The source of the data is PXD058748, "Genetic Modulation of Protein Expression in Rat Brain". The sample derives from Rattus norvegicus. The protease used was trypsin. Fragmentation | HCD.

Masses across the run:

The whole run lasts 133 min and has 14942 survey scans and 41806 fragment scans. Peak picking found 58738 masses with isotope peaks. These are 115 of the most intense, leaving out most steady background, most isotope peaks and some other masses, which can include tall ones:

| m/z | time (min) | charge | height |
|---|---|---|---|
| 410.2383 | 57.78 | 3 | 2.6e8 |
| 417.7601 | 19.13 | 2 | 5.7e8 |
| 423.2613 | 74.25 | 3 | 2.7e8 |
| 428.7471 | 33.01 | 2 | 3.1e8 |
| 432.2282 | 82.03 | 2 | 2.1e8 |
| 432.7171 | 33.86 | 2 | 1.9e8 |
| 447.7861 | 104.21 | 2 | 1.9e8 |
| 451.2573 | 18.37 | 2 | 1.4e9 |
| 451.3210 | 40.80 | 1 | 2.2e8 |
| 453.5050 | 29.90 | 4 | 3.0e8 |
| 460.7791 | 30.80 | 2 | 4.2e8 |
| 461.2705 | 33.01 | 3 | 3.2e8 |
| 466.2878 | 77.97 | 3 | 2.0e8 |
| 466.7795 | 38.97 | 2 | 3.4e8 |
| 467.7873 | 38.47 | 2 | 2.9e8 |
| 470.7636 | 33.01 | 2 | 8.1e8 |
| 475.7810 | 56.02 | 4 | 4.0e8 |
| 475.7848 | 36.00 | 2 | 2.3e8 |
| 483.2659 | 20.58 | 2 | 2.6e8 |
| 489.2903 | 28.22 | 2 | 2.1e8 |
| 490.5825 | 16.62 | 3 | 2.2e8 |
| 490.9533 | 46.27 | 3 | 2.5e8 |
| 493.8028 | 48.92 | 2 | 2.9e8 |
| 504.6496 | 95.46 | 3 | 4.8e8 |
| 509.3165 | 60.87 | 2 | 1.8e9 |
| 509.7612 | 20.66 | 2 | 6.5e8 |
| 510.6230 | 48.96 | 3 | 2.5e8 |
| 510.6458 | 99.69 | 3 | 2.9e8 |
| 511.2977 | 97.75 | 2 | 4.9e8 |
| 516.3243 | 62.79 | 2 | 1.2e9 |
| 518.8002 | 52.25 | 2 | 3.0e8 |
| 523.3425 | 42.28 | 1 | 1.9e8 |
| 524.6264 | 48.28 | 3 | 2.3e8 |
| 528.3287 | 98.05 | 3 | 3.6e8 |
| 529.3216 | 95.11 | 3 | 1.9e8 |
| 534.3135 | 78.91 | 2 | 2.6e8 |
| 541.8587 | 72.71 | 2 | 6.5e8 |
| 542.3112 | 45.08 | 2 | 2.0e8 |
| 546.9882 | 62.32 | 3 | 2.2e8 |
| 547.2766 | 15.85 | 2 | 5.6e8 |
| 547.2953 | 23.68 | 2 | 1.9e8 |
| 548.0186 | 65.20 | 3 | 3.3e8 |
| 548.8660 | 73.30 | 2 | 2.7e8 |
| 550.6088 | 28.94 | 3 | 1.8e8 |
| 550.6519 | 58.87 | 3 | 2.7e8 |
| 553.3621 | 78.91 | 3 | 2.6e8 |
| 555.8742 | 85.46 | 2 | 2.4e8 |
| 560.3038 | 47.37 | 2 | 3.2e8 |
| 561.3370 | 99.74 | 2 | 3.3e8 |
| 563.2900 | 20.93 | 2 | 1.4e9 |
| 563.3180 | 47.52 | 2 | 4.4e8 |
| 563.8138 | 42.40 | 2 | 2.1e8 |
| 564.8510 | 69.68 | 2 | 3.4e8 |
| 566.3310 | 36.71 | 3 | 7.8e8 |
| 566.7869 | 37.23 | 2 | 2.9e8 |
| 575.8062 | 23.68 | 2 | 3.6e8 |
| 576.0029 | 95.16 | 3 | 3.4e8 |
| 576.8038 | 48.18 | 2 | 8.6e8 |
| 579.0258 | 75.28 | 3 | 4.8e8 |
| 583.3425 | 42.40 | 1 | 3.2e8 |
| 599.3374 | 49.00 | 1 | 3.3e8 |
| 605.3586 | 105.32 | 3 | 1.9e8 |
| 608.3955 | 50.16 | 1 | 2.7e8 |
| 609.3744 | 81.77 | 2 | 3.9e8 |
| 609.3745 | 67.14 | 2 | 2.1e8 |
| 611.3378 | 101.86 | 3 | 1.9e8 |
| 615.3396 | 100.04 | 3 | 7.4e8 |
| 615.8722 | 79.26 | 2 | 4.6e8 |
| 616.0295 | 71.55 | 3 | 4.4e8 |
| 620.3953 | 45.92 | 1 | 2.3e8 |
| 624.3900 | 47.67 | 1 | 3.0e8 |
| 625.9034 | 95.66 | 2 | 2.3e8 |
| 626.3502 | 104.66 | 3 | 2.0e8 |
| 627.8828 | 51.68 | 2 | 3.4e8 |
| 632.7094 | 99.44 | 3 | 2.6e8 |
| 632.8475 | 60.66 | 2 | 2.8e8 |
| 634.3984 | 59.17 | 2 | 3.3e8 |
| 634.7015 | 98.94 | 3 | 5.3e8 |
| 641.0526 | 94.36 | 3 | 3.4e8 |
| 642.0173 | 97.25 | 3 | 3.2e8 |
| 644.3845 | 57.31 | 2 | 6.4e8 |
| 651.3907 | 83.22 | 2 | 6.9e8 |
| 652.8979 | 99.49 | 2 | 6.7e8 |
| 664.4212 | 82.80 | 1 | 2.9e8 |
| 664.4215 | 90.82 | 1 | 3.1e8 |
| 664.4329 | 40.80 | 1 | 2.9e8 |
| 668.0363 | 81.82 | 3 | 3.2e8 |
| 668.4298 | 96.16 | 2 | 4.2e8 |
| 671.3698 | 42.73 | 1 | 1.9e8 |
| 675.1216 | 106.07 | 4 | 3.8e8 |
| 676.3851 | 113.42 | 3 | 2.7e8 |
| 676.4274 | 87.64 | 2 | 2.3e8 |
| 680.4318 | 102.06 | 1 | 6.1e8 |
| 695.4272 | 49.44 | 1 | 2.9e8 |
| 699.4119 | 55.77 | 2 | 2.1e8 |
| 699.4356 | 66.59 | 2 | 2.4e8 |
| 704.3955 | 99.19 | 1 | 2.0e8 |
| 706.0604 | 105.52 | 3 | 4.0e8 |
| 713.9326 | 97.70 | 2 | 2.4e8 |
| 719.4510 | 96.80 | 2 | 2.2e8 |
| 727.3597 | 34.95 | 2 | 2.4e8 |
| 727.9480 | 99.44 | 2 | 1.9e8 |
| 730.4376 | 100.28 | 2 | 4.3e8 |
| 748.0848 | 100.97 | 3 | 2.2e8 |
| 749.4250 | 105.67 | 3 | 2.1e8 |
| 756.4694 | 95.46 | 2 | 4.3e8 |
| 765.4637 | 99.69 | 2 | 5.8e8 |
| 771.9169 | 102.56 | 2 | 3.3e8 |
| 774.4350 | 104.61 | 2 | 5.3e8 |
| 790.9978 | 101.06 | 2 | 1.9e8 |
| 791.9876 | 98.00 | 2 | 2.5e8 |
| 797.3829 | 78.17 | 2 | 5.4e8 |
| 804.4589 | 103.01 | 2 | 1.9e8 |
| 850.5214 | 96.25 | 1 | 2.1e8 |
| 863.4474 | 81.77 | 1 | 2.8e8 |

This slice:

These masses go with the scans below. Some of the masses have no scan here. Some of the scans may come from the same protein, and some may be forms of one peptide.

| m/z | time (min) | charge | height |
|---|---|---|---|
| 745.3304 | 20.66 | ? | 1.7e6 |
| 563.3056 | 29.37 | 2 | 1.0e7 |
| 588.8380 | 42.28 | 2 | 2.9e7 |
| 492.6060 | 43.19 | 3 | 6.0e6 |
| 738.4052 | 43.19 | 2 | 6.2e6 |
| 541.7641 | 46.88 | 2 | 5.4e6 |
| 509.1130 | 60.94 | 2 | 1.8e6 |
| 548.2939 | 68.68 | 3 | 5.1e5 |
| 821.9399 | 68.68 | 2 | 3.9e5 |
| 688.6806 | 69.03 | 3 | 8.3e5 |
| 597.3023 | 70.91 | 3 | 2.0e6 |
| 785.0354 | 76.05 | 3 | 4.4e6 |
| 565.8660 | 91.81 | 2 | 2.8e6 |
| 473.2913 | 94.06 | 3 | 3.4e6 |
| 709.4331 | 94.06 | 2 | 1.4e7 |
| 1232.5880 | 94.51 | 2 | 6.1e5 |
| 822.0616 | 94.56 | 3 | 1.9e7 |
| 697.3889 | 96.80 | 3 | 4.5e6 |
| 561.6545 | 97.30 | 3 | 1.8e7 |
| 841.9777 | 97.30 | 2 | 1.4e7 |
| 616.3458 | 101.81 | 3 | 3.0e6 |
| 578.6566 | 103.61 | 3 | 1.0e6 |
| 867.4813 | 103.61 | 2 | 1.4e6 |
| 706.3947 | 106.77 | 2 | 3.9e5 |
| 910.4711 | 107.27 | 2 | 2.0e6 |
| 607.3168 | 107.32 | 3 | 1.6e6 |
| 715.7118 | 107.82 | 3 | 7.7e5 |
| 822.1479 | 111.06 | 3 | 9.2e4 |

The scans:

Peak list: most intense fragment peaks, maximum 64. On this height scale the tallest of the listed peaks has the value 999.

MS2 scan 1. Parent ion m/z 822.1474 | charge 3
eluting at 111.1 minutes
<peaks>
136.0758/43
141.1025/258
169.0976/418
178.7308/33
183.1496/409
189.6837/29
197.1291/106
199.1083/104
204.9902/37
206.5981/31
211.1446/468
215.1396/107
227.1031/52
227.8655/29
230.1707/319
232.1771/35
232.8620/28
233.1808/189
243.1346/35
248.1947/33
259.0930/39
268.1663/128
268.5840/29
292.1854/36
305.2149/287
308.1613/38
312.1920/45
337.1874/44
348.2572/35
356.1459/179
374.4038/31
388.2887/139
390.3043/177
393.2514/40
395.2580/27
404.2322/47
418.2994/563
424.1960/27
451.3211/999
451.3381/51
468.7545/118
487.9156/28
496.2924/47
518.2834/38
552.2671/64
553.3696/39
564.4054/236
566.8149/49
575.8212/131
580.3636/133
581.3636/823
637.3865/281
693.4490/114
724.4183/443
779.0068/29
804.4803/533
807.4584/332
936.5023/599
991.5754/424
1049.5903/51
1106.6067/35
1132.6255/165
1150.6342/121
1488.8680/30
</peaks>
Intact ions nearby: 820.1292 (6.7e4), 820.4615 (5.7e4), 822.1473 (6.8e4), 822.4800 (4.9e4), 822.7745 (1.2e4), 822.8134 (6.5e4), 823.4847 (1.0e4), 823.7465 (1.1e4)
What each peak is:
451.3211	y1
580.3636	y2
637.3865	y3
724.4183	y4
991.5754	y7
496.2924	y7^2+
418.2994	b1
581.3636	b2
807.4584	b4
936.5023	b5
1049.5903	b6
1150.6342	b7
1132.6255	b7-H2O
390.3043	a1
553.3696	a2
141.1025	internal PA-CO
169.0976	internal PA
183.1496	internal PL-CO
197.1291	internal IT-H2O
199.1083	internal TP
211.1446	internal PL
215.1396	internal IT
227.1031	internal PE
243.1346	internal EI
259.0930	internal EE
268.1663	internal PAV
312.1920	internal ITP
356.1459	internal PEE
136.0758	imm(Y)
305.2149	intact tag
Peptide call: (tmtpro)-IYPEEITPLLPAVSGEK(tmtpro), 0.99
From: Ral GTPase-activating protein subunit alpha-2 (Ralgapa2, P86411)

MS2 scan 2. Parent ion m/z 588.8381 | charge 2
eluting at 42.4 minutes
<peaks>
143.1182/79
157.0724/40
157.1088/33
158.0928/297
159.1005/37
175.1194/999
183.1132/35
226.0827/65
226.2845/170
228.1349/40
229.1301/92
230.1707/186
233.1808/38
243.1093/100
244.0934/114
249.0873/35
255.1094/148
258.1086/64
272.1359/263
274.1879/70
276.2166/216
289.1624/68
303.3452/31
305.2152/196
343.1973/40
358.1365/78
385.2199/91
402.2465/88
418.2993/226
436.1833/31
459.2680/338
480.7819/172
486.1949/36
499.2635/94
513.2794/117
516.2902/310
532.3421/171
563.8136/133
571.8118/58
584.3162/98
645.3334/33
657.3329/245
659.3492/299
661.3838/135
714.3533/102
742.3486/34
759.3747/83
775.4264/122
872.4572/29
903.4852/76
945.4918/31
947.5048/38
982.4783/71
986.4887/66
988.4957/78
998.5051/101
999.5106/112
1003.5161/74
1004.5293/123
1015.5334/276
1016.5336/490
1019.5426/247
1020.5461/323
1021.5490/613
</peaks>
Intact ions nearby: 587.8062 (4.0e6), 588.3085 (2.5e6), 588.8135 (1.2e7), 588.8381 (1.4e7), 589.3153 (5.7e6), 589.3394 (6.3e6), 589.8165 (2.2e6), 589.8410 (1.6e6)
What each peak is:
175.1194	y1
274.1879	y2
402.2465	y3
516.2902	y4
759.3747	y6
418.2993	b1
661.3838	b3
775.4264	b4
903.4852	b5
157.1088	y1-H2O
158.0928	y1-NH3
385.2199	y3-NH3
499.2635	y4-NH3
742.3486	y6-NH3
358.1365	internal DQN
486.1949	internal DQNQ
305.2152	intact tag
Peptide call: (tmtpro)-LDQNQVR, 0.60
From: C-C motif chemokine 2 (Ccl2, P14844), if the peptide is right

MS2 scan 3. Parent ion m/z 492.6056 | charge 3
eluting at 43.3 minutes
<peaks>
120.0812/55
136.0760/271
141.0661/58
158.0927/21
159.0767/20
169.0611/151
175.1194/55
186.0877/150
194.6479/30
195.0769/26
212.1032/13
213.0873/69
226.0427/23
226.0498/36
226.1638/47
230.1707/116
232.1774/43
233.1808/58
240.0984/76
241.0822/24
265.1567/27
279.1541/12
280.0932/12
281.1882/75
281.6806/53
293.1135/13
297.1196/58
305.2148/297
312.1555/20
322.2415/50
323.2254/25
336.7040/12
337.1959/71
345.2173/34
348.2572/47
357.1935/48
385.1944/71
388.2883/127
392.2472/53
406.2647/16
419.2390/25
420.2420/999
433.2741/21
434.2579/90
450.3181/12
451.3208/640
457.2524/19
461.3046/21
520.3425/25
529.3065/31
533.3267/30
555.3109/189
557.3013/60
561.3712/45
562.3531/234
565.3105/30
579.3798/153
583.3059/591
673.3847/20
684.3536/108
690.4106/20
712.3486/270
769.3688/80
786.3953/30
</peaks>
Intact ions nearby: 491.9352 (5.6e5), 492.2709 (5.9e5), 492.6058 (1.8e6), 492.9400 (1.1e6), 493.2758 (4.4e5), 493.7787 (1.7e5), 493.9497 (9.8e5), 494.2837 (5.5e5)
What each peak is:
451.3208	y1
226.1638	y1^2+
579.3798	y2
420.2420	b1
583.3059	b2
712.3486	b3
769.3688	b4
561.3712	y2-H2O
562.3531	y2-NH3
281.6806	y2-NH3^2+
690.4106	y3-NH3
392.2472	a1
555.3109	a2
684.3536	a3
158.0927	internal GQ-CO
186.0877	internal GQ
293.1135	internal YE
136.0760	imm(Y)
305.2148	intact tag
Peptide call: (tmtpro)-DYEGQQK(tmtpro), 0.98
From: Fibrinogen alpha chain (Fga, P06399)

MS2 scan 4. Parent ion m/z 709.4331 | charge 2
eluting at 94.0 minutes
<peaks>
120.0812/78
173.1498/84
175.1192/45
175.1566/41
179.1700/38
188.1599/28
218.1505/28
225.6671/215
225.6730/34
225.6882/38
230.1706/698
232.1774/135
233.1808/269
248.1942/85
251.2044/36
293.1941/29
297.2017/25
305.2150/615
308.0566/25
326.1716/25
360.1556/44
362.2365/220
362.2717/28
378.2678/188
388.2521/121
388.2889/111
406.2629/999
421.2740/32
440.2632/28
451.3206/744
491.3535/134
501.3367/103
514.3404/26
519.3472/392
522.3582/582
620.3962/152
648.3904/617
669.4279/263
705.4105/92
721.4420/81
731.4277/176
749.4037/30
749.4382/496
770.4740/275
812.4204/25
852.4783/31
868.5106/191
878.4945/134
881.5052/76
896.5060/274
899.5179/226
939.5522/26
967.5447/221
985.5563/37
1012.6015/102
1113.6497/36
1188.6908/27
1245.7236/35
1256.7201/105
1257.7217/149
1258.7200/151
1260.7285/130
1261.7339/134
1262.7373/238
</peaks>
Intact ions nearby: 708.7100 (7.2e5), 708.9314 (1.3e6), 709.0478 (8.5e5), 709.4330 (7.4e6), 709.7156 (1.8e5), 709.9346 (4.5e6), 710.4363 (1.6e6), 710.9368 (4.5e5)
What each peak is:
451.3206	y1
522.3582	y2
669.4279	y3
770.4740	y4
899.5179	y5
1012.6015	y6
406.2629	b1
519.3472	b2
648.3904	b3
749.4382	b4
896.5060	b5
967.5447	b6
881.5052	y5-H2O
501.3367	b2-H2O
731.4277	b4-H2O
878.4945	b5-H2O
378.2678	a1
491.3535	a2
620.3962	a3
721.4420	a4
868.5106	a5
939.5522	a6
120.0812	imm(F)
305.2150	intact tag
Peptide call: (tmtpro)-TIETFAK(tmtpro), 0.99
From: Gamma-aminobutyric acid type B receptor subunit 1 (Gabbr1, Q9Z0U4)

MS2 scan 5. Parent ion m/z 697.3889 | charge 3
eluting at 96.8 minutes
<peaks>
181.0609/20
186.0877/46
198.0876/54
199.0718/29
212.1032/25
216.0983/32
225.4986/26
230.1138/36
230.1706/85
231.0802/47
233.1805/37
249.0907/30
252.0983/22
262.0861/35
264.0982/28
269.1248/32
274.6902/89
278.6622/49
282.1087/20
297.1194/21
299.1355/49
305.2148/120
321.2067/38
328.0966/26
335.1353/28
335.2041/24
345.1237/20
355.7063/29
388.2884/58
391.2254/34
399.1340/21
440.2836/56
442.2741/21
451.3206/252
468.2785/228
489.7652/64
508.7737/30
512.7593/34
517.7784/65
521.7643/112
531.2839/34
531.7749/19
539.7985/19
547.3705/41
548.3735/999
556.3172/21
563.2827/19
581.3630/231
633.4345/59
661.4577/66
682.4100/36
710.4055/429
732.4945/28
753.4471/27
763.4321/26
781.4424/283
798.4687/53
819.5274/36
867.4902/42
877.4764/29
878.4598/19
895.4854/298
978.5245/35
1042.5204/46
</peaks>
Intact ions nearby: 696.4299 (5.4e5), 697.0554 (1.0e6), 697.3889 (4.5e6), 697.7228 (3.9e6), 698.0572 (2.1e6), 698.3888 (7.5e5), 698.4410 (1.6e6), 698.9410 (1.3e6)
What each peak is:
451.3206	y1
548.3735	y2
274.6902	y2^2+
661.4577	y3
732.4945	y4
819.5274	y5
468.2785	b1
581.3630	b2
710.4055	b3
781.4424	b4
895.4854	b5
1042.5204	b6
763.4321	b4-H2O
877.4764	b5-H2O
878.4598	b5-NH3
978.5245	b6-CH4SO
440.2836	a1
682.4100	a3
753.4471	a4
867.4902	a5
186.0877	internal AN
198.0876	internal QS-H2O
212.1032	internal TQ-H2O
216.0983	internal QS
230.1138	internal TQ
231.0802	internal M(ox)T-H2O
249.0907	internal M(ox)T
262.0861	internal NM(ox)
305.2148	intact tag
Peptide call: (tmtpro)-YLEANM(ox)TQSALPK(tmtpro), 0.99
From: Obg-like ATPase 1 (Ola1, A0JPJ7)

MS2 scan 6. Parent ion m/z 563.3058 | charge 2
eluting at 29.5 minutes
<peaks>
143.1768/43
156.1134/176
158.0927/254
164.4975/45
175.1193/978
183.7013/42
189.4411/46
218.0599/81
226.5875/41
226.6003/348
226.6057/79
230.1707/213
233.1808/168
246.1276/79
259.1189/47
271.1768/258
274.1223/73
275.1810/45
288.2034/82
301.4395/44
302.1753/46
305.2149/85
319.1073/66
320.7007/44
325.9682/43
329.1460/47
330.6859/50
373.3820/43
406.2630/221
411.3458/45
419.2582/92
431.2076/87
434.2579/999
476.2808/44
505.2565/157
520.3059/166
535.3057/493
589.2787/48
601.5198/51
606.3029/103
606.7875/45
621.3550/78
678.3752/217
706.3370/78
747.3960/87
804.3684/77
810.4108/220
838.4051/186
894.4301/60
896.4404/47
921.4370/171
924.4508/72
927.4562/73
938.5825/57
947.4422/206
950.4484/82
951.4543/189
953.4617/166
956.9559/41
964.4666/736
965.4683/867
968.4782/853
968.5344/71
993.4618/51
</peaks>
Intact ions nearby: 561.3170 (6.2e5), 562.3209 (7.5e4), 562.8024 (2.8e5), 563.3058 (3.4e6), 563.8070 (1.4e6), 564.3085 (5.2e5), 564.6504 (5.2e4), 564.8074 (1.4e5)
What each peak is:
175.1193	y1
288.2034	y2
505.2565	y4
606.3029	y5
419.2582	b1
520.3059	b2
621.3550	b3
678.3752	b4
838.4051	b5
158.0927	y1-NH3
271.1768	y2-NH3
431.2076	y3-NH3
589.2787	y5-NH3
810.4108	a5
319.1073	internal TGC(cam)
305.2149	intact tag
Peptide call: (tmtpro)-NTTGC(cam)LR, 0.95
From: Plakophilin 4 (Pkp4, F1M2K6)

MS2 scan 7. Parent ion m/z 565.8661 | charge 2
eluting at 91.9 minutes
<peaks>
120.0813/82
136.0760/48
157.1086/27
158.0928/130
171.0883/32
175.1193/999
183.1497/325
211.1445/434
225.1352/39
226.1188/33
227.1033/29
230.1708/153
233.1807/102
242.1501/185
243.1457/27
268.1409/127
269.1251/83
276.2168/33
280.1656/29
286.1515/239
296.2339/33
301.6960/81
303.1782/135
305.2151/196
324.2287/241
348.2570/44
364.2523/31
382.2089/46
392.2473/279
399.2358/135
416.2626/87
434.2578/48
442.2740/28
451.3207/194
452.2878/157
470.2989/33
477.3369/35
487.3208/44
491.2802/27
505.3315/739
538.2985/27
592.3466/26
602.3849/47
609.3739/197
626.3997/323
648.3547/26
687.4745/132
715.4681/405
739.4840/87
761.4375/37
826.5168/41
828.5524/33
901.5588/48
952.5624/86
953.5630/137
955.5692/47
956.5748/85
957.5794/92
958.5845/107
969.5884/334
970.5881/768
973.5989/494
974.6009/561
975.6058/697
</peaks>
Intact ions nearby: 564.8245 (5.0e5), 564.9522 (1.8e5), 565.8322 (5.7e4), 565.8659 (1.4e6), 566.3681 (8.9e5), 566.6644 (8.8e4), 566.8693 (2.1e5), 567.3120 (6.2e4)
What each peak is:
175.1193	y1
303.1782	y2
416.2626	y3
626.3997	y5
739.4840	y6
392.2473	b1
505.3315	b2
602.3849	b3
715.4681	b4
828.5524	b5
157.1086	y1-H2O
158.0928	y1-NH3
286.1515	y2-NH3
399.2358	y3-NH3
609.3739	y5-NH3
487.3208	b2-H2O
364.2523	a1
477.3369	a2
687.4745	a4
324.2287	internal LPI
452.2878	internal PIIQ
305.2151	intact tag
Peptide call: (tmtpro)-SLPIIQR, 0.90
From: Chromatin target of PRMT1 protein (Chtop, Q498T2)

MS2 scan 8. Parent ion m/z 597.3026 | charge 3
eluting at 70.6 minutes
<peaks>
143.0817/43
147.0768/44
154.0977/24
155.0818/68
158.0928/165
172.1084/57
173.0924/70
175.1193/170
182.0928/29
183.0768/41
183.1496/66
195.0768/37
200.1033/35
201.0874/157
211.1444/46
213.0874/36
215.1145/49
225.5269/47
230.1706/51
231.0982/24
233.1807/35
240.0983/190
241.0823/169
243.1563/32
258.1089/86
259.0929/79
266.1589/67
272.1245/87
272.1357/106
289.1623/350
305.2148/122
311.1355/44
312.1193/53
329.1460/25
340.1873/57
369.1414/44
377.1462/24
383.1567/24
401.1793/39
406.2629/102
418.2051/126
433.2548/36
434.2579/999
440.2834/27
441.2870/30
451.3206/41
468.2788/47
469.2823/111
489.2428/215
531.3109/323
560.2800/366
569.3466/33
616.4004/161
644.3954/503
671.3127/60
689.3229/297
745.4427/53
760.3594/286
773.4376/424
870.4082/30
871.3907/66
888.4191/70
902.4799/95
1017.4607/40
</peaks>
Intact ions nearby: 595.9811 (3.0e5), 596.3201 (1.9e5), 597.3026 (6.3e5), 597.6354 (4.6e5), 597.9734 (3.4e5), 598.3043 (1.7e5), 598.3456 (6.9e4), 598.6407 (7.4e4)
What each peak is:
175.1193	y1
289.1623	y3
418.2051	y4
489.2428	y5
560.2800	y6
689.3229	y7
760.3594	y8
888.4191	y9
1017.4607	y10
434.2579	b1
531.3109	b2
644.3954	b3
773.4376	b4
902.4799	b5
158.0928	y1-NH3
215.1145	y2-NH3
272.1357	y3-NH3
401.1793	y4-NH3
671.3127	y7-H2O
870.4082	y9-H2O
871.3907	y9-NH3
406.2629	a1
616.4004	a3
745.4427	a4
143.0817	internal AA
172.1084	internal QA-CO
173.0924	internal AE-CO
183.0768	internal AE-H2O
183.1496	internal PL-CO
200.1033	internal QA
201.0874	internal AE
211.1444	internal PL
231.0982	internal EE-CO
240.0983	internal EQ-H2O
241.0823	internal EE-H2O
258.1089	internal EQ
259.0929	internal EE
272.1245	internal AEA
311.1355	internal EQA-H2O
329.1460	internal EQA
340.1873	internal PLE
305.2148	intact tag
Peptide call: (tmtpro)-EPLEEQAEAAEGGR, 0.99
From: Myosin XVIIIa (Myo18a, A0A8I5Y6H7)

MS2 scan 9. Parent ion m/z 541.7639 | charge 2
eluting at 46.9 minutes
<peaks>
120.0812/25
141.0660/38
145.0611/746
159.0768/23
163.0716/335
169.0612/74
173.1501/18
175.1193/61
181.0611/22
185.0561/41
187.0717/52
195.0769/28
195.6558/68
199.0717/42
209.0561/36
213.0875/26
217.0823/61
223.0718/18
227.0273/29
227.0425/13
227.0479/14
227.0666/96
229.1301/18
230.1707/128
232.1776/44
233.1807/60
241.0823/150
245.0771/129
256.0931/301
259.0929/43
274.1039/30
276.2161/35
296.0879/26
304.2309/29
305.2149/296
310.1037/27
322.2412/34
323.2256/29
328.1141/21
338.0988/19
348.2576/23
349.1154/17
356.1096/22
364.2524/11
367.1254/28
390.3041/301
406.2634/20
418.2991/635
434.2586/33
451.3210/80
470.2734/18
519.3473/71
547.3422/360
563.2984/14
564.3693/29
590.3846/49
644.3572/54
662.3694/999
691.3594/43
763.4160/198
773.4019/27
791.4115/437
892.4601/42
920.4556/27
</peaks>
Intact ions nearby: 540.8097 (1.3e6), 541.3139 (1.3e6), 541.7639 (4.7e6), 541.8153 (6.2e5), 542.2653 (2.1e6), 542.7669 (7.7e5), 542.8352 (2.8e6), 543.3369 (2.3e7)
What each peak is: none made
Peptide call: none found

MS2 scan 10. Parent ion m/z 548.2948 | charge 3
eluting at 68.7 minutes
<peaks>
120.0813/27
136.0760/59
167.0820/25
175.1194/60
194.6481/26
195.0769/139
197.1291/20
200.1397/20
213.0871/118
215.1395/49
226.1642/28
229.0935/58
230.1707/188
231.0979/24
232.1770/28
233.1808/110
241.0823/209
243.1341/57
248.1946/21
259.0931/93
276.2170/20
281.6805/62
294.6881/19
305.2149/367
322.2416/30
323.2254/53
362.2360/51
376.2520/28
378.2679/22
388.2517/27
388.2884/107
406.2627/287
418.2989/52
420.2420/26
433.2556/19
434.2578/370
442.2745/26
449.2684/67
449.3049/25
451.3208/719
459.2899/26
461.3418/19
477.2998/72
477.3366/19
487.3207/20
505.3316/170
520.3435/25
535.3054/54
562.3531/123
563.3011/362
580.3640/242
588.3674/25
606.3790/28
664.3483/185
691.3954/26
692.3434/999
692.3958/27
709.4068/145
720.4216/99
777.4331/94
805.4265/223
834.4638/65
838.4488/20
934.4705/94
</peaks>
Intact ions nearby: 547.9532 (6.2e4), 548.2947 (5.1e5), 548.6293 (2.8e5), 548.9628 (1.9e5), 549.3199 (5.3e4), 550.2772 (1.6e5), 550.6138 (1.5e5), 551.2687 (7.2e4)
What each peak is:
451.3208	y1
226.1642	y1^2+
580.3640	y2
709.4068	y3
838.4488	y4
434.2578	b1
563.3011	b2
692.3434	b3
805.4265	b4
934.4705	b5
562.3531	y2-H2O
281.6805	y2-H2O^2+
691.3954	y3-H2O
406.2627	a1
535.3054	a2
664.3483	a3
777.4331	a4
215.1395	internal EL-CO
231.0979	internal EE-CO
241.0823	internal EE-H2O
243.1341	internal EL
259.0931	internal EE
305.2149	intact tag
Peptide call: (tmtpro)-EEELEEEK(tmtpro), 0.95
From: TP53-binding protein 1 (Tp53bp1, F1M842)

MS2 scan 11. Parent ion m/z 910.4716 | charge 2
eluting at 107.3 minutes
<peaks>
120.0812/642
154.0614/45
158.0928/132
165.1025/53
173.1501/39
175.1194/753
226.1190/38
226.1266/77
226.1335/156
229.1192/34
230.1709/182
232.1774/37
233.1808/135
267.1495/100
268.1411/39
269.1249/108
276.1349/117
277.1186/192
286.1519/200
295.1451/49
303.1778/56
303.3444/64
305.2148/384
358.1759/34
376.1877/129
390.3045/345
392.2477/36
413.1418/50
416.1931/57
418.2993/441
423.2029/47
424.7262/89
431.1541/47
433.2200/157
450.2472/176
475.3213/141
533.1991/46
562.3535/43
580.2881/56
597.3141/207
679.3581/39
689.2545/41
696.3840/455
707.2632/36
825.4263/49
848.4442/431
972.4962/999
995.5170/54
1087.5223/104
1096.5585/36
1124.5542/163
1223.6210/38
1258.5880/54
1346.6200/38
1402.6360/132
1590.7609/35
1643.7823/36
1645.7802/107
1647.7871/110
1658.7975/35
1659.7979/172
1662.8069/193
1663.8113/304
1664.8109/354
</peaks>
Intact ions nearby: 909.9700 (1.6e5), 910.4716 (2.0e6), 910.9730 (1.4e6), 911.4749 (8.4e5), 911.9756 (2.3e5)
What each peak is:
175.1194	y1
303.1778	y2
450.2472	y3
597.3141	y4
696.3840	y5
825.4263	y6
972.4962	y7
1087.5223	y8
1258.5880	y10
1402.6360	y12
418.2993	b1
475.3213	b2
562.3535	b3
848.4442	b6
995.5170	b7
1124.5542	b8
1223.6210	b9
158.0928	y1-NH3
286.1519	y2-NH3
433.2200	y3-NH3
580.2881	y4-NH3
679.3581	y5-NH3
390.3045	a1
1096.5585	a8
229.1192	internal EV
267.1495	internal FF-CO
276.1349	internal FQ
277.1186	internal FE
295.1451	internal FF
358.1759	internal FEV-H2O
376.1877	internal FEV
423.2029	internal FFQ
120.0812	imm(F)
305.2148	intact tag
Peptide call: (tmtpro)-LGSGNDFEVFFQR, 0.99
From: Glutamate carboxypeptidase 2 (Folh1, P70627)

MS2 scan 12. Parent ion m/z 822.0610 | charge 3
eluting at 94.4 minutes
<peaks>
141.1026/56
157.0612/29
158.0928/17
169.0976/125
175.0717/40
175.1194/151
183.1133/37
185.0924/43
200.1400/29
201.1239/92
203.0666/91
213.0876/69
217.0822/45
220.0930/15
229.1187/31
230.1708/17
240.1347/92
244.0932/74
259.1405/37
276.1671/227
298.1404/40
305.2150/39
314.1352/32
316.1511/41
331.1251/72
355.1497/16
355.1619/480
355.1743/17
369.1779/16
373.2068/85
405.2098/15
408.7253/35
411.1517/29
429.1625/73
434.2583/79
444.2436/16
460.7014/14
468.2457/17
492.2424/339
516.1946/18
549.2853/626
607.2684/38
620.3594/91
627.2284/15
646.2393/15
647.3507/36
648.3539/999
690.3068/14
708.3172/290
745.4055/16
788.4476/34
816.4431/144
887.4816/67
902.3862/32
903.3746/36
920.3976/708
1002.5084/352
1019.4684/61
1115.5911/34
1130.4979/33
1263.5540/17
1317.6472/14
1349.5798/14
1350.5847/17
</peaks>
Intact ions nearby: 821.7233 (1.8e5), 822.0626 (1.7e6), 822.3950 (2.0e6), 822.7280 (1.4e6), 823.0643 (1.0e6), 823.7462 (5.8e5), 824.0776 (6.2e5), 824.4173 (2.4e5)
What each peak is:
175.1194	y1
276.1671	y2
405.2098	y3
492.2424	y4
607.2684	y5
708.3172	y6
920.3976	y8
460.7014	y8^2+
1019.4684	y9
1349.5798	y12
434.2583	b1
549.2853	b2
648.3539	b3
745.4055	b4
816.4431	b5
887.4816	b6
1002.5084	b7
1115.5911	b8
1317.6472	b10
158.0928	y1-NH3
259.1405	y2-NH3
690.3068	y6-H2O
902.3862	y8-H2O
903.3746	y8-NH3
1130.4979	y10-NH3
620.3594	a3
788.4476	a5
141.1026	internal PA-CO
169.0976	internal PA
175.0717	internal SD-CO
183.1133	internal LS-H2O
185.0924	internal PD-CO
201.1239	internal LS
203.0666	internal SD
213.0876	internal PD
217.0822	internal DT
229.1187	internal DL
240.1347	internal PAA
244.0932	internal DQ
298.1404	internal DLS-H2O
314.1352	internal PDT
316.1511	internal DLS
331.1251	internal SDQ
355.1619	internal PAAD
429.1625	internal PDTD
468.2457	internal PAADL
516.1946	internal PDTDS
305.2150	intact tag
1350.5847	y12 isotope
Peptide call: (tmtpro)-EDVPAADLSDQVPDTDSETR, 0.99
From: Complement C3 (C3, A6KQR3)

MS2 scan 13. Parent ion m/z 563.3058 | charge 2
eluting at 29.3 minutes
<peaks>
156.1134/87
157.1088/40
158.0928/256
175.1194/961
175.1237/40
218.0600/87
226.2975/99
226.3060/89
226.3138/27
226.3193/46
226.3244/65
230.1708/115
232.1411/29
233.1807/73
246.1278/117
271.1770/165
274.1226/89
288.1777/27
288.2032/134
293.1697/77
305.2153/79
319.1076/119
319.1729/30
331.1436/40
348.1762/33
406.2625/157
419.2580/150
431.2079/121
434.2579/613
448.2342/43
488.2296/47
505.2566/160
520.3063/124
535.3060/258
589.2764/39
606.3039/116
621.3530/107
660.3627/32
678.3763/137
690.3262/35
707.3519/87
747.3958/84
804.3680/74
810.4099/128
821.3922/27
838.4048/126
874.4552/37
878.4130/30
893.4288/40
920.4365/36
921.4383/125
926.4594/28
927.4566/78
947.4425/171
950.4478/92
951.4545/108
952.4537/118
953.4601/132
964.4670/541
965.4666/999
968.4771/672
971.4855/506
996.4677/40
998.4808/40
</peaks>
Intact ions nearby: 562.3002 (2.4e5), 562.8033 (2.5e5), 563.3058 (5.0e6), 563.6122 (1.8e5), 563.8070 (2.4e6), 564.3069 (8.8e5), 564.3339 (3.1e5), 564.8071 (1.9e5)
The same precursor as scan 6 and at about the same time. Recurring here: that scan's b2, b3, b4, b5, y1, y2, y4 and y5.
What each peak is:
175.1194	y1
288.2032	y2
448.2342	y3
505.2566	y4
606.3039	y5
707.3519	y6
419.2580	b1
520.3063	b2
621.3530	b3
678.3763	b4
838.4048	b5
157.1088	y1-H2O
158.0928	y1-NH3
271.1770	y2-NH3
431.2079	y3-NH3
488.2296	y4-NH3
589.2764	y5-NH3
690.3262	y6-NH3
660.3627	b4-H2O
810.4099	a5
319.1076	internal TGC(cam)
331.1436	internal GC(cam)L
305.2153	intact tag
Peptide call: (tmtpro)-NTTGC(cam)LR, 0.99
From: Plakophilin 4 (Pkp4, F1M2K6)

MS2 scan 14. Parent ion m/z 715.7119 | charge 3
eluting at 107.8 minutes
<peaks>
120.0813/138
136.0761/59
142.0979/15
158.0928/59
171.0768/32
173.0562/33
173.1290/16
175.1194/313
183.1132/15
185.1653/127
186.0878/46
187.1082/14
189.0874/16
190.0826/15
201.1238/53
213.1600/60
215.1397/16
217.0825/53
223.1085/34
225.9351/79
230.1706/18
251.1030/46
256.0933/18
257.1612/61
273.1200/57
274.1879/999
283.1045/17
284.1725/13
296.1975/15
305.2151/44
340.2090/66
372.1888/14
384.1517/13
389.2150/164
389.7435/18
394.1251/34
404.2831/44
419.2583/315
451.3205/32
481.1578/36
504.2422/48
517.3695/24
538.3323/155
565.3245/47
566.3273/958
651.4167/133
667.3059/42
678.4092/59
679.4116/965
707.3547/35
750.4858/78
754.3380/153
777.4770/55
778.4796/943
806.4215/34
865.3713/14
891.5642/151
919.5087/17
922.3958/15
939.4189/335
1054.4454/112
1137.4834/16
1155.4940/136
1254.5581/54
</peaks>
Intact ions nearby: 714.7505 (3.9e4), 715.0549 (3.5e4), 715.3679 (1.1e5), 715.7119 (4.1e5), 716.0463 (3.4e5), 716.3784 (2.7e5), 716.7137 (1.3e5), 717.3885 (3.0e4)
What each peak is:
175.1194	y1
274.1879	y2
389.2150	y3
504.2422	y4
667.3059	y5
754.3380	y6
939.4189	y8
1054.4454	y9
1155.4940	y10
1254.5581	y11
419.2583	b1
566.3273	b2
679.4116	b3
778.4796	b4
891.5642	b5
158.0928	y1-NH3
257.1612	y2-NH3
372.1888	y3-NH3
865.3713	y7-NH3
922.3958	y8-NH3
1137.4834	y10-H2O
538.3323	a2
651.4167	a3
750.4858	a4
173.0562	internal DG
173.1290	internal VT-CO
183.1132	internal VT-H2O
185.1653	internal LV-CO
186.0878	internal GQ
189.0874	internal TD-CO
201.1238	internal VT
213.1600	internal LV
217.0825	internal TD
223.1085	internal SY-CO
251.1030	internal SY
273.1200	internal GQS
394.1251	internal YDD
481.1578	internal SYDD
120.0813	imm(F)
136.0761	imm(Y)
305.2151	intact tag
Peptide call: (tmtpro)-NFLVIVTDGQSYDDVR, 0.99
From: Cochlin (Coch, A0ABK0LJ20)

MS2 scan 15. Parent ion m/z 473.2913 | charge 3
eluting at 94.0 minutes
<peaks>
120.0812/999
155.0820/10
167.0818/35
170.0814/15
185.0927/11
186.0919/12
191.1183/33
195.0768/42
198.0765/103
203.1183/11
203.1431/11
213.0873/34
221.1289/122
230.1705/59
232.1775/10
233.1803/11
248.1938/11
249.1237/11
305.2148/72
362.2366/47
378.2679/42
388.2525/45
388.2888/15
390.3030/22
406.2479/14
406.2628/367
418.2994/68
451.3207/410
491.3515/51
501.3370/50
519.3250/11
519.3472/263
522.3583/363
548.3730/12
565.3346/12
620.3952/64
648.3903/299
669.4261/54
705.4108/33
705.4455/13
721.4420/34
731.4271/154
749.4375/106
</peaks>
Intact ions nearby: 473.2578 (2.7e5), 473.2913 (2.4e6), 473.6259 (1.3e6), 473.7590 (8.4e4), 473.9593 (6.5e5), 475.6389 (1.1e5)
The same neutral mass as scan 4, at another charge and at about the same time. The peaks in common include that scan's b1, b2, b3, b4, y1, y2 and y3.
What each peak is:
451.3207	y1
522.3583	y2
669.4261	y3
406.2628	b1
519.3472	b2
648.3903	b3
749.4375	b4
501.3370	b2-H2O
731.4271	b4-H2O
378.2679	a1
491.3515	a2
620.3952	a3
721.4420	a4
221.1289	internal TF-CO
249.1237	internal TF
120.0812	imm(F)
305.2148	intact tag
Peptide call: (tmtpro)-TIETFAK(tmtpro), 0.98
From: Gamma-aminobutyric acid type B receptor subunit 1 (Gabbr1, Q9Z0U4)

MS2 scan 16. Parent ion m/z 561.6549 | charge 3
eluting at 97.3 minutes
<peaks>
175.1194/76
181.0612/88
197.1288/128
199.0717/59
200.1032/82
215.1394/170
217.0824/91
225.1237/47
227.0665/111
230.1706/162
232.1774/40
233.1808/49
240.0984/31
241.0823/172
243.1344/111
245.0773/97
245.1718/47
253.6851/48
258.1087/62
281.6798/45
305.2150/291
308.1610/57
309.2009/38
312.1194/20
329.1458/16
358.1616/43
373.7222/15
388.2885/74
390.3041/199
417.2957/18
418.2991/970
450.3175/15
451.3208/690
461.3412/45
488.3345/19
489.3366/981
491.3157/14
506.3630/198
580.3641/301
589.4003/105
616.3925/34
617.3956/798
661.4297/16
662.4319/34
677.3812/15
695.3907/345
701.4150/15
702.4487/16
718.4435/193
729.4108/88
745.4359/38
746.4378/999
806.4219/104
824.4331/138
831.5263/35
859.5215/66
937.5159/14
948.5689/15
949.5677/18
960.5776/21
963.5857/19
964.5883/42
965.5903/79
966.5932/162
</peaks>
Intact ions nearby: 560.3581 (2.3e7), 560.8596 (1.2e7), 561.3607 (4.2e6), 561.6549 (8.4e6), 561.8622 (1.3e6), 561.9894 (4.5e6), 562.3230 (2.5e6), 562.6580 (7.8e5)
What each peak is:
451.3208	y1
580.3641	y2
695.3907	y3
824.4331	y4
937.5159	y5
418.2991	b1
489.3366	b2
617.3956	b3
746.4378	b4
859.5215	b5
281.6798	y2-H2O^2+
677.3812	y3-H2O
806.4219	y4-H2O
729.4108	b4-NH3
390.3041	a1
461.3412	a2
589.4003	a3
718.4435	a4
831.5263	a5
200.1032	internal AQ
215.1394	internal EL-CO
217.0824	internal ED-CO
225.1237	internal EL-H2O
227.0665	internal ED-H2O
240.0984	internal QE-H2O
243.1344	internal EL
245.0773	internal ED
258.1087	internal QE
329.1458	internal AQE
358.1616	internal LED
305.2150	intact tag
Peptide call: (tmtpro)-LAQELEDEK(tmtpro), 0.99
From: Phosphoacetylglucosamine mutase (Pgm3, A6I1U8)

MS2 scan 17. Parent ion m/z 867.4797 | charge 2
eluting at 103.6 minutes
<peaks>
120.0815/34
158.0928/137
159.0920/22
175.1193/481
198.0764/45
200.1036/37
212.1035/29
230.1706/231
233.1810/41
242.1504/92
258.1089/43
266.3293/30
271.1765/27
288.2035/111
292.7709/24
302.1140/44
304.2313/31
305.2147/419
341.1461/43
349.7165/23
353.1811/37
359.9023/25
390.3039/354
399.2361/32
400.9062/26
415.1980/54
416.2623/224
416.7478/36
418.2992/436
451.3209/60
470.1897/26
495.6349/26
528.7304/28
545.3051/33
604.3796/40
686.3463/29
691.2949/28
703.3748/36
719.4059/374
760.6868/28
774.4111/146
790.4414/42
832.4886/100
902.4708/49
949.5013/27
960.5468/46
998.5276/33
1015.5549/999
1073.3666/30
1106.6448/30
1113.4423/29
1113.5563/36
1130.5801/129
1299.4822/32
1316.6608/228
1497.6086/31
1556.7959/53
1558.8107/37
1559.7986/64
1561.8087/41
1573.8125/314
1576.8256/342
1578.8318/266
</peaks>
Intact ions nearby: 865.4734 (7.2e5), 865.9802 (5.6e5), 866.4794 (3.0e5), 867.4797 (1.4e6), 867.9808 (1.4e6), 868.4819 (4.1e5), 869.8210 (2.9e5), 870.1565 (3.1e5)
What each peak is:
175.1193	y1
288.2035	y2
416.2623	y3
545.3051	y4
703.3748	y6
774.4111	y7
902.4708	y8
1015.5549	y9
1130.5801	y10
1316.6608	y11
418.2992	b1
604.3796	b2
719.4059	b3
832.4886	b4
960.5468	b5
158.0928	y1-NH3
271.1765	y2-NH3
399.2361	y3-NH3
686.3463	y6-NH3
998.5276	y9-NH3
1113.5563	y10-NH3
390.3039	a1
200.1036	internal QA
242.1504	internal LQ
258.1089	internal EQ
302.1140	internal WD
415.1980	internal WDL
159.0920	imm(W)
305.2147	intact tag
Peptide call: (tmtpro)-IWDLQAGTEQLR, 0.99
From: Coronin-7 (Coro7, O35828)

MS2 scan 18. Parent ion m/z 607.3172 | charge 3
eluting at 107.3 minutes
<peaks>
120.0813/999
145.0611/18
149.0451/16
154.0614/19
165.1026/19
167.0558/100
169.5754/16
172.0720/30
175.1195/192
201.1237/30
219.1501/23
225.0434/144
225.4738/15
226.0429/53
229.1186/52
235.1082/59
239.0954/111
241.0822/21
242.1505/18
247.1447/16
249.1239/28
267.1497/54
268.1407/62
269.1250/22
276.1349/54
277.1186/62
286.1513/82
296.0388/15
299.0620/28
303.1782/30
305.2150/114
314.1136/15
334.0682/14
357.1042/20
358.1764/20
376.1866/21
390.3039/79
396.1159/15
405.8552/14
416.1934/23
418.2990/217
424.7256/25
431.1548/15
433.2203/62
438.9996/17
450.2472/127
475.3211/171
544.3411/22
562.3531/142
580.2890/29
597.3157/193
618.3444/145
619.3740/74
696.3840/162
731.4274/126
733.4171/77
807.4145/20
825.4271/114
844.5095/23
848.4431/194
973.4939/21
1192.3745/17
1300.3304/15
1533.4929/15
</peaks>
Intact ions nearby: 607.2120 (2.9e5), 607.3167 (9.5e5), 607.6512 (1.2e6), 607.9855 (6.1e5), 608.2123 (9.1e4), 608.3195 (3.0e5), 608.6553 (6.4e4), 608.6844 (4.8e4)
The same neutral mass as scan 11, at another charge and at about the same time. Shared peaks include scan 11's b3, b6, y1, y2, y3, y4, y5 and y6.
What each peak is:
175.1195	y1
303.1782	y2
450.2472	y3
597.3157	y4
696.3840	y5
825.4271	y6
418.2990	b1
475.3211	b2
562.3531	b3
619.3740	b4
733.4171	b5
848.4431	b6
286.1513	y2-NH3
433.2203	y3-NH3
580.2890	y4-NH3
807.4145	y6-H2O
544.3411	b3-H2O
390.3039	a1
145.0611	internal GS
172.0720	internal GN
201.1237	internal EV-CO
219.1501	internal VF-CO
229.1186	internal EV
247.1447	internal VF
249.1239	internal FE-CO
276.1349	internal FQ
277.1186	internal FE
358.1764	internal FEV-H2O
376.1866	internal FEV
120.0813	imm(F)
305.2150	intact tag
Peptide call: (tmtpro)-LGSGNDFEVFFQR, 0.99
From: Glutamate carboxypeptidase 2 (Folh1, P70627)

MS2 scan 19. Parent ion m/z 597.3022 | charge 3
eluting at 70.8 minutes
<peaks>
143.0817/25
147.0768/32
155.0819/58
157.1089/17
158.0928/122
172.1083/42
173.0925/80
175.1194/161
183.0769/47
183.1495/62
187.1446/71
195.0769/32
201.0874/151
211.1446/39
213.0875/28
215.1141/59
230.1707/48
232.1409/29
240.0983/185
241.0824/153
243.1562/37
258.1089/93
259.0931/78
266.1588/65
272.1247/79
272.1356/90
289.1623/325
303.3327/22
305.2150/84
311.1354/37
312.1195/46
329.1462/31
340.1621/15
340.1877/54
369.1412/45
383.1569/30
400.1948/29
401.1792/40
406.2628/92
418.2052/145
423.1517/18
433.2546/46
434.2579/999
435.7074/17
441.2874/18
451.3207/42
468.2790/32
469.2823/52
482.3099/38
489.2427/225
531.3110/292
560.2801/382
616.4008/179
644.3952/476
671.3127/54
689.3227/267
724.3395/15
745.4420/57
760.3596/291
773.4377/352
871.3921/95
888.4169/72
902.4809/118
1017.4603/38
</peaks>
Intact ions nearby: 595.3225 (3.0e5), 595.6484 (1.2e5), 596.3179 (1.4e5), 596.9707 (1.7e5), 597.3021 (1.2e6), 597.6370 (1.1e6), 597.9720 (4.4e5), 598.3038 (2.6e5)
Same precursor as scan 8 and at about the same time. The peaks in common include that scan's y3, y4, y5, y6, y7, y8, y9 and y10.
What each peak is:
175.1194	y1
232.1409	y2
289.1623	y3
418.2052	y4
489.2427	y5
560.2801	y6
689.3227	y7
760.3596	y8
888.4169	y9
1017.4603	y10
434.2579	b1
531.3110	b2
644.3952	b3
773.4377	b4
902.4809	b5
157.1089	y1-H2O
158.0928	y1-NH3
215.1141	y2-NH3
272.1356	y3-NH3
400.1948	y4-H2O
401.1792	y4-NH3
671.3127	y7-H2O
871.3921	y9-NH3
435.7074	y9-H2O^2+
406.2628	a1
616.4008	a3
745.4420	a4
143.0817	internal AA
173.0925	internal AE-CO
183.0769	internal AE-H2O
183.1495	internal PL-CO
201.0874	internal AE
211.1446	internal PL
240.0983	internal EQ-H2O
241.0824	internal EE-H2O
258.1089	internal EQ
259.0931	internal EE
272.1247	internal AEA
311.1354	internal EQA-H2O
329.1462	internal EQA
340.1877	internal PLE
305.2150	intact tag
Peptide call: (tmtpro)-EPLEEQAEAAEGGR, 0.99
From: Myosin XVIIIa (Myo18a, A0A8I5Y6H7)

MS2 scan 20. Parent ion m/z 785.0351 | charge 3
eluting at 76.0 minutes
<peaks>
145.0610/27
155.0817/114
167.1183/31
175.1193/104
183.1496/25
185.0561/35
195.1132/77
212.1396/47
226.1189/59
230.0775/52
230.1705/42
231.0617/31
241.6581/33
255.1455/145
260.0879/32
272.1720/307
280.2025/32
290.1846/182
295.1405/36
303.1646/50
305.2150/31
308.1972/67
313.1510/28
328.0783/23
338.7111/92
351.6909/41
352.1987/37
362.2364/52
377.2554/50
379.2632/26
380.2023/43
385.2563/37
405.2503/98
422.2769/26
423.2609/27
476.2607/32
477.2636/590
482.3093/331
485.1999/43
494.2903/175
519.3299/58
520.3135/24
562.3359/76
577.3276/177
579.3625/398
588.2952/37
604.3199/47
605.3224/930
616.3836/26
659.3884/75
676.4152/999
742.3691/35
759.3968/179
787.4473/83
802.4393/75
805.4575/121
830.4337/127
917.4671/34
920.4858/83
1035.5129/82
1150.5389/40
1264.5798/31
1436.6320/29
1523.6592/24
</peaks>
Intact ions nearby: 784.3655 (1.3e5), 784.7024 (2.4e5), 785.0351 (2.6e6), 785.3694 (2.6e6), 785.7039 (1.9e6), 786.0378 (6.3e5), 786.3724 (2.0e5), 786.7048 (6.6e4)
What each peak is:
175.1193	y1
272.1720	y2
385.2563	y3
482.3093	y4
241.6581	y4^2+
579.3625	y5
290.1846	y5^2+
676.4152	y6
338.7111	y6^2+
805.4575	y7
920.4858	y8
1035.5129	y9
1150.5389	y10
1264.5798	y11
1436.6320	y13
1523.6592	y14
362.2364	b1
477.2636	b2
605.3224	b3
759.3968	b5
830.4337	b6
917.4671	b7
255.1455	y2-NH3
562.3359	y5-NH3
659.3884	y6-NH3
787.4473	y7-H2O
588.2952	b3-NH3
742.3691	b5-NH3
577.3276	a3
802.4393	a6
145.0610	internal SG
155.0817	internal PG
167.1183	internal PP-CO
195.1132	internal PP
226.1189	internal QP
230.0775	internal DN
231.0617	internal DD
260.0879	internal SGD
308.1972	internal PPL
313.1510	internal PGAS
405.2503	internal PPPL
485.1999	internal PGASGD
305.2150	intact tag
Peptide call: (tmtpro)-GDQPGASGDNDDDEPPPLPR, 0.99
From: Membrane-associated progesterone receptor component 1 (Pgrmc1, P70580)

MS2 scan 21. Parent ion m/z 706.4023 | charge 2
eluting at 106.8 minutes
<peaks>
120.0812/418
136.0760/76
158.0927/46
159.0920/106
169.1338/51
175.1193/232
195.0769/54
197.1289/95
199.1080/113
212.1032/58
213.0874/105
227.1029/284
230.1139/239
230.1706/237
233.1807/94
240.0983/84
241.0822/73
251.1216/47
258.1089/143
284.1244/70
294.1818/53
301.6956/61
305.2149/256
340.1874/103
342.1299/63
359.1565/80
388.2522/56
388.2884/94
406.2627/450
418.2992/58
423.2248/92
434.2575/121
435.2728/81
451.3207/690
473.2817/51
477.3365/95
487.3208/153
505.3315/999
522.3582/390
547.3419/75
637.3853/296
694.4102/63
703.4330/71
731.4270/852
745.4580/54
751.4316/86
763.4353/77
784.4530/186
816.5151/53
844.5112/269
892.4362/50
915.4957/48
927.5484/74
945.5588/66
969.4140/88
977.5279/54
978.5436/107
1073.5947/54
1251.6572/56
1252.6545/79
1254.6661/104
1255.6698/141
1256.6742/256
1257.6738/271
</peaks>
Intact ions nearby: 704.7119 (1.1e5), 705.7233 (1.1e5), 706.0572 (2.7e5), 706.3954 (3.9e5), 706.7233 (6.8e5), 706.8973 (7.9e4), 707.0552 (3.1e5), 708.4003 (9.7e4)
What each peak is:
175.1193	y1
435.2728	y3
978.5436	y8
434.2575	b1
547.3419	b2
694.4102	b3
751.4316	b4
977.5279	b6
158.0927	y1-NH3
406.2627	a1
120.0812	imm(F)
305.2149	intact tag
Peptide call: (tmtpro)-ELFGPELFR, 0.75
From: Replication factor C subunit 4 (Rfc4, F7FPS8), if the peptide is right

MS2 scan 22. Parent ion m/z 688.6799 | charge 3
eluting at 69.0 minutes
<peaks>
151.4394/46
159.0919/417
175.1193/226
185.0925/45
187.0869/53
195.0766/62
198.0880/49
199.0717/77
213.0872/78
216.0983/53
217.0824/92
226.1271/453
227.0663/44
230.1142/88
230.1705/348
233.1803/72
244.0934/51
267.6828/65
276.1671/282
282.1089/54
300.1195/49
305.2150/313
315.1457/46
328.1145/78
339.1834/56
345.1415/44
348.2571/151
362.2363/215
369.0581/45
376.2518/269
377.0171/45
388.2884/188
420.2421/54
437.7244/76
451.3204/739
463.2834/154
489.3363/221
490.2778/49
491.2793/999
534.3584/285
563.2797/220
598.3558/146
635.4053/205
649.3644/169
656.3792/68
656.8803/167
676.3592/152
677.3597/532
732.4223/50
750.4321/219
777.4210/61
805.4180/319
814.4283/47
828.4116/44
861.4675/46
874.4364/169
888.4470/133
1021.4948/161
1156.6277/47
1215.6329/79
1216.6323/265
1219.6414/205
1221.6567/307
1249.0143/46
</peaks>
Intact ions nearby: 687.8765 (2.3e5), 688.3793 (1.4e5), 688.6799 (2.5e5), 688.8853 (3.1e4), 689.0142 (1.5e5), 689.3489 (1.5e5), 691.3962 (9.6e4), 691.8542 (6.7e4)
What each peak is:
451.3204	y1
598.3558	y2
814.4283	y4
362.2363	b1
491.2793	b2
677.3597	b3
805.4180	b4
1021.4948	b6
534.3584	y2-CH4SO
635.4053	y3-CH4SO
750.4321	y4-CH4SO
874.4364	b5-H2O
463.2834	a2
649.3644	a3
777.4210	a4
345.1415	internal QSE
159.0919	imm(W)
305.2150	intact tag
Peptide call: (tmtpro)-GEWQSETQDTM(ox)K(tmtpro), 0.99
From: Gamma-aminobutyric acid type B receptor subunit 1 (Gabbr1, Q9Z0U4)

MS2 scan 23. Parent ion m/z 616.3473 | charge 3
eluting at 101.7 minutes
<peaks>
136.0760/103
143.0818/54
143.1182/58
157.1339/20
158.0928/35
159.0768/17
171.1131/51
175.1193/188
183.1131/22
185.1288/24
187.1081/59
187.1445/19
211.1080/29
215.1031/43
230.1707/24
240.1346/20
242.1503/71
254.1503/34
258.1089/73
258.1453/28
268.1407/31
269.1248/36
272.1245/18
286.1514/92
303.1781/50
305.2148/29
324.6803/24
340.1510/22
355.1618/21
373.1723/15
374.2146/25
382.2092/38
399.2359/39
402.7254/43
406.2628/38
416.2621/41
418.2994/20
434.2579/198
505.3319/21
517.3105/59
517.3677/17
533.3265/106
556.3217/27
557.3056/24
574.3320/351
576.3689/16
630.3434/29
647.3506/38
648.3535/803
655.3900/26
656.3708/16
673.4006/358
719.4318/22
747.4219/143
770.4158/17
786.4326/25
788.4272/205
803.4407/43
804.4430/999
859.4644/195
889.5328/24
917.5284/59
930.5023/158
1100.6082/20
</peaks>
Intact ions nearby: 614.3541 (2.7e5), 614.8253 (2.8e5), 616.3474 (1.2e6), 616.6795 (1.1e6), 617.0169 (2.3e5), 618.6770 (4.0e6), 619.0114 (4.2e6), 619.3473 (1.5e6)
What each peak is:
175.1193	y1
303.1781	y2
416.2621	y3
517.3105	y4
574.3320	y5
673.4006	y6
788.4272	y7
859.4644	y8
930.5023	y9
1100.6082	y11
434.2579	b1
533.3265	b2
648.3535	b3
747.4219	b4
804.4430	b5
917.5284	b6
158.0928	y1-NH3
286.1514	y2-NH3
399.2359	y3-NH3
556.3217	y5-H2O
557.3056	y5-NH3
655.3900	y6-H2O
656.3708	y6-NH3
770.4158	y7-H2O
630.3434	b3-H2O
786.4326	b5-H2O
406.2628	a1
505.3319	a2
719.4318	a4
889.5328	a6
143.0818	internal AA
143.1182	internal GL-CO
157.1339	internal LA-CO
159.0768	internal GT
171.1131	internal GL
185.1288	internal LA
187.1081	internal VD-CO
215.1031	internal VD
240.1346	internal VGT-H2O
242.1503	internal LQ
258.1089	internal AAD
258.1453	internal VGT
272.1245	internal DVG
373.1723	internal DVGT
305.2148	intact tag
Peptide call: (tmtpro)-EVDVGLAADVGTLQR, 0.99
From: Delta(3,5)-Delta(2,4)-dienoyl-CoA isomerase, mitochondrial (Ech1, Q62651)

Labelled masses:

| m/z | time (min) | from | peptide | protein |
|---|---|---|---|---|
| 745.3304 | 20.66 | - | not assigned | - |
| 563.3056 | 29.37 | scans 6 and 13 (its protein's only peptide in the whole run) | (tmtpro)-NTTGC(cam)LR | Pkp4 (rests on one peptide) |
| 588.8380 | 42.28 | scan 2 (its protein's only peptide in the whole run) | (tmtpro)-LDQNQVR (uncertain) | Ccl2, if the peptide is right (rests on one peptide) |
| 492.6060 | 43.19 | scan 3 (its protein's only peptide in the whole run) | (tmtpro)-DYEGQQK(tmtpro) | Fga (rests on one peptide) |
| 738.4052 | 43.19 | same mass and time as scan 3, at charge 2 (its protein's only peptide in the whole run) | (tmtpro)-DYEGQQK(tmtpro) | Fga (rests on one peptide) |
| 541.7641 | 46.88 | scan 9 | not assigned | - |
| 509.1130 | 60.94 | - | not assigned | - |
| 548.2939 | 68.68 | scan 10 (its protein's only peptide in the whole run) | (tmtpro)-EEELEEEK(tmtpro) | Tp53bp1 (rests on one peptide) |
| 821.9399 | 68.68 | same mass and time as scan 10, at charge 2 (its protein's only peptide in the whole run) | (tmtpro)-EEELEEEK(tmtpro) | Tp53bp1 (rests on one peptide) |
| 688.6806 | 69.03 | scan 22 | (tmtpro)-GEWQSETQDTM(ox)K(tmtpro) | Gabbr1 |
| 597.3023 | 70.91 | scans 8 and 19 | (tmtpro)-EPLEEQAEAAEGGR | Myo18a |
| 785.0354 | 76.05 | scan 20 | (tmtpro)-GDQPGASGDNDDDEPPPLPR | Pgrmc1 |
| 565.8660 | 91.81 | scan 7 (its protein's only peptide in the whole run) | (tmtpro)-SLPIIQR | Chtop (rests on one peptide) |
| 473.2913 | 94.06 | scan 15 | (tmtpro)-TIETFAK(tmtpro) | Gabbr1 |
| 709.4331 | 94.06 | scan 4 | (tmtpro)-TIETFAK(tmtpro) | Gabbr1 |
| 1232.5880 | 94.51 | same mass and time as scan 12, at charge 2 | (tmtpro)-EDVPAADLSDQVPDTDSETR | Complement C3 (A6KQR3) |
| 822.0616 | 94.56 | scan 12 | (tmtpro)-EDVPAADLSDQVPDTDSETR | Complement C3 (A6KQR3) |
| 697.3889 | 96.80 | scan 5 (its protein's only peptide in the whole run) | (tmtpro)-YLEANM(ox)TQSALPK(tmtpro) | Ola1 (rests on one peptide) |
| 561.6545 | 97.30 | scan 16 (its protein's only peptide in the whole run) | (tmtpro)-LAQELEDEK(tmtpro) | Pgm3 (rests on one peptide) |
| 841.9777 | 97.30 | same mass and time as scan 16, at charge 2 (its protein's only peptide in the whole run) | (tmtpro)-LAQELEDEK(tmtpro) | Pgm3 (rests on one peptide) |
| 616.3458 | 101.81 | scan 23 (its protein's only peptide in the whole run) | (tmtpro)-EVDVGLAADVGTLQR | Ech1 (rests on one peptide) |
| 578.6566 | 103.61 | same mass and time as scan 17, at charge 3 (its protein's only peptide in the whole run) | (tmtpro)-IWDLQAGTEQLR | Coro7 (rests on one peptide) |
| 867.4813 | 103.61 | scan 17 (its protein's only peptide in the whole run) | (tmtpro)-IWDLQAGTEQLR | Coro7 (rests on one peptide) |
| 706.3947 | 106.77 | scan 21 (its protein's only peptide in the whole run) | (tmtpro)-ELFGPELFR (uncertain) | Rfc4, if the peptide is right (rests on one peptide) |
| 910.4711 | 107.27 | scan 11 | (tmtpro)-LGSGNDFEVFFQR | Folh1 |
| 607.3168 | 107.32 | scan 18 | (tmtpro)-LGSGNDFEVFFQR | Folh1 |
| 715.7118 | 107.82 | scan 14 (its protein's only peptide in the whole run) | (tmtpro)-NFLVIVTDGQSYDDVR | Coch (rests on one peptide) |
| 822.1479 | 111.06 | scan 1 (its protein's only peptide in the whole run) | (tmtpro)-IYPEEITPLLPAVSGEK(tmtpro) | Ralgapa2 (rests on one peptide) |

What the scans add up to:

- Scans 4, 15 and 22: 2 peptides of Gamma-aminobutyric acid type B receptor subunit 1 (Gabbr1, Q9Z0U4). These scans cover residues 736-742 and 863-874 of its 960 residues.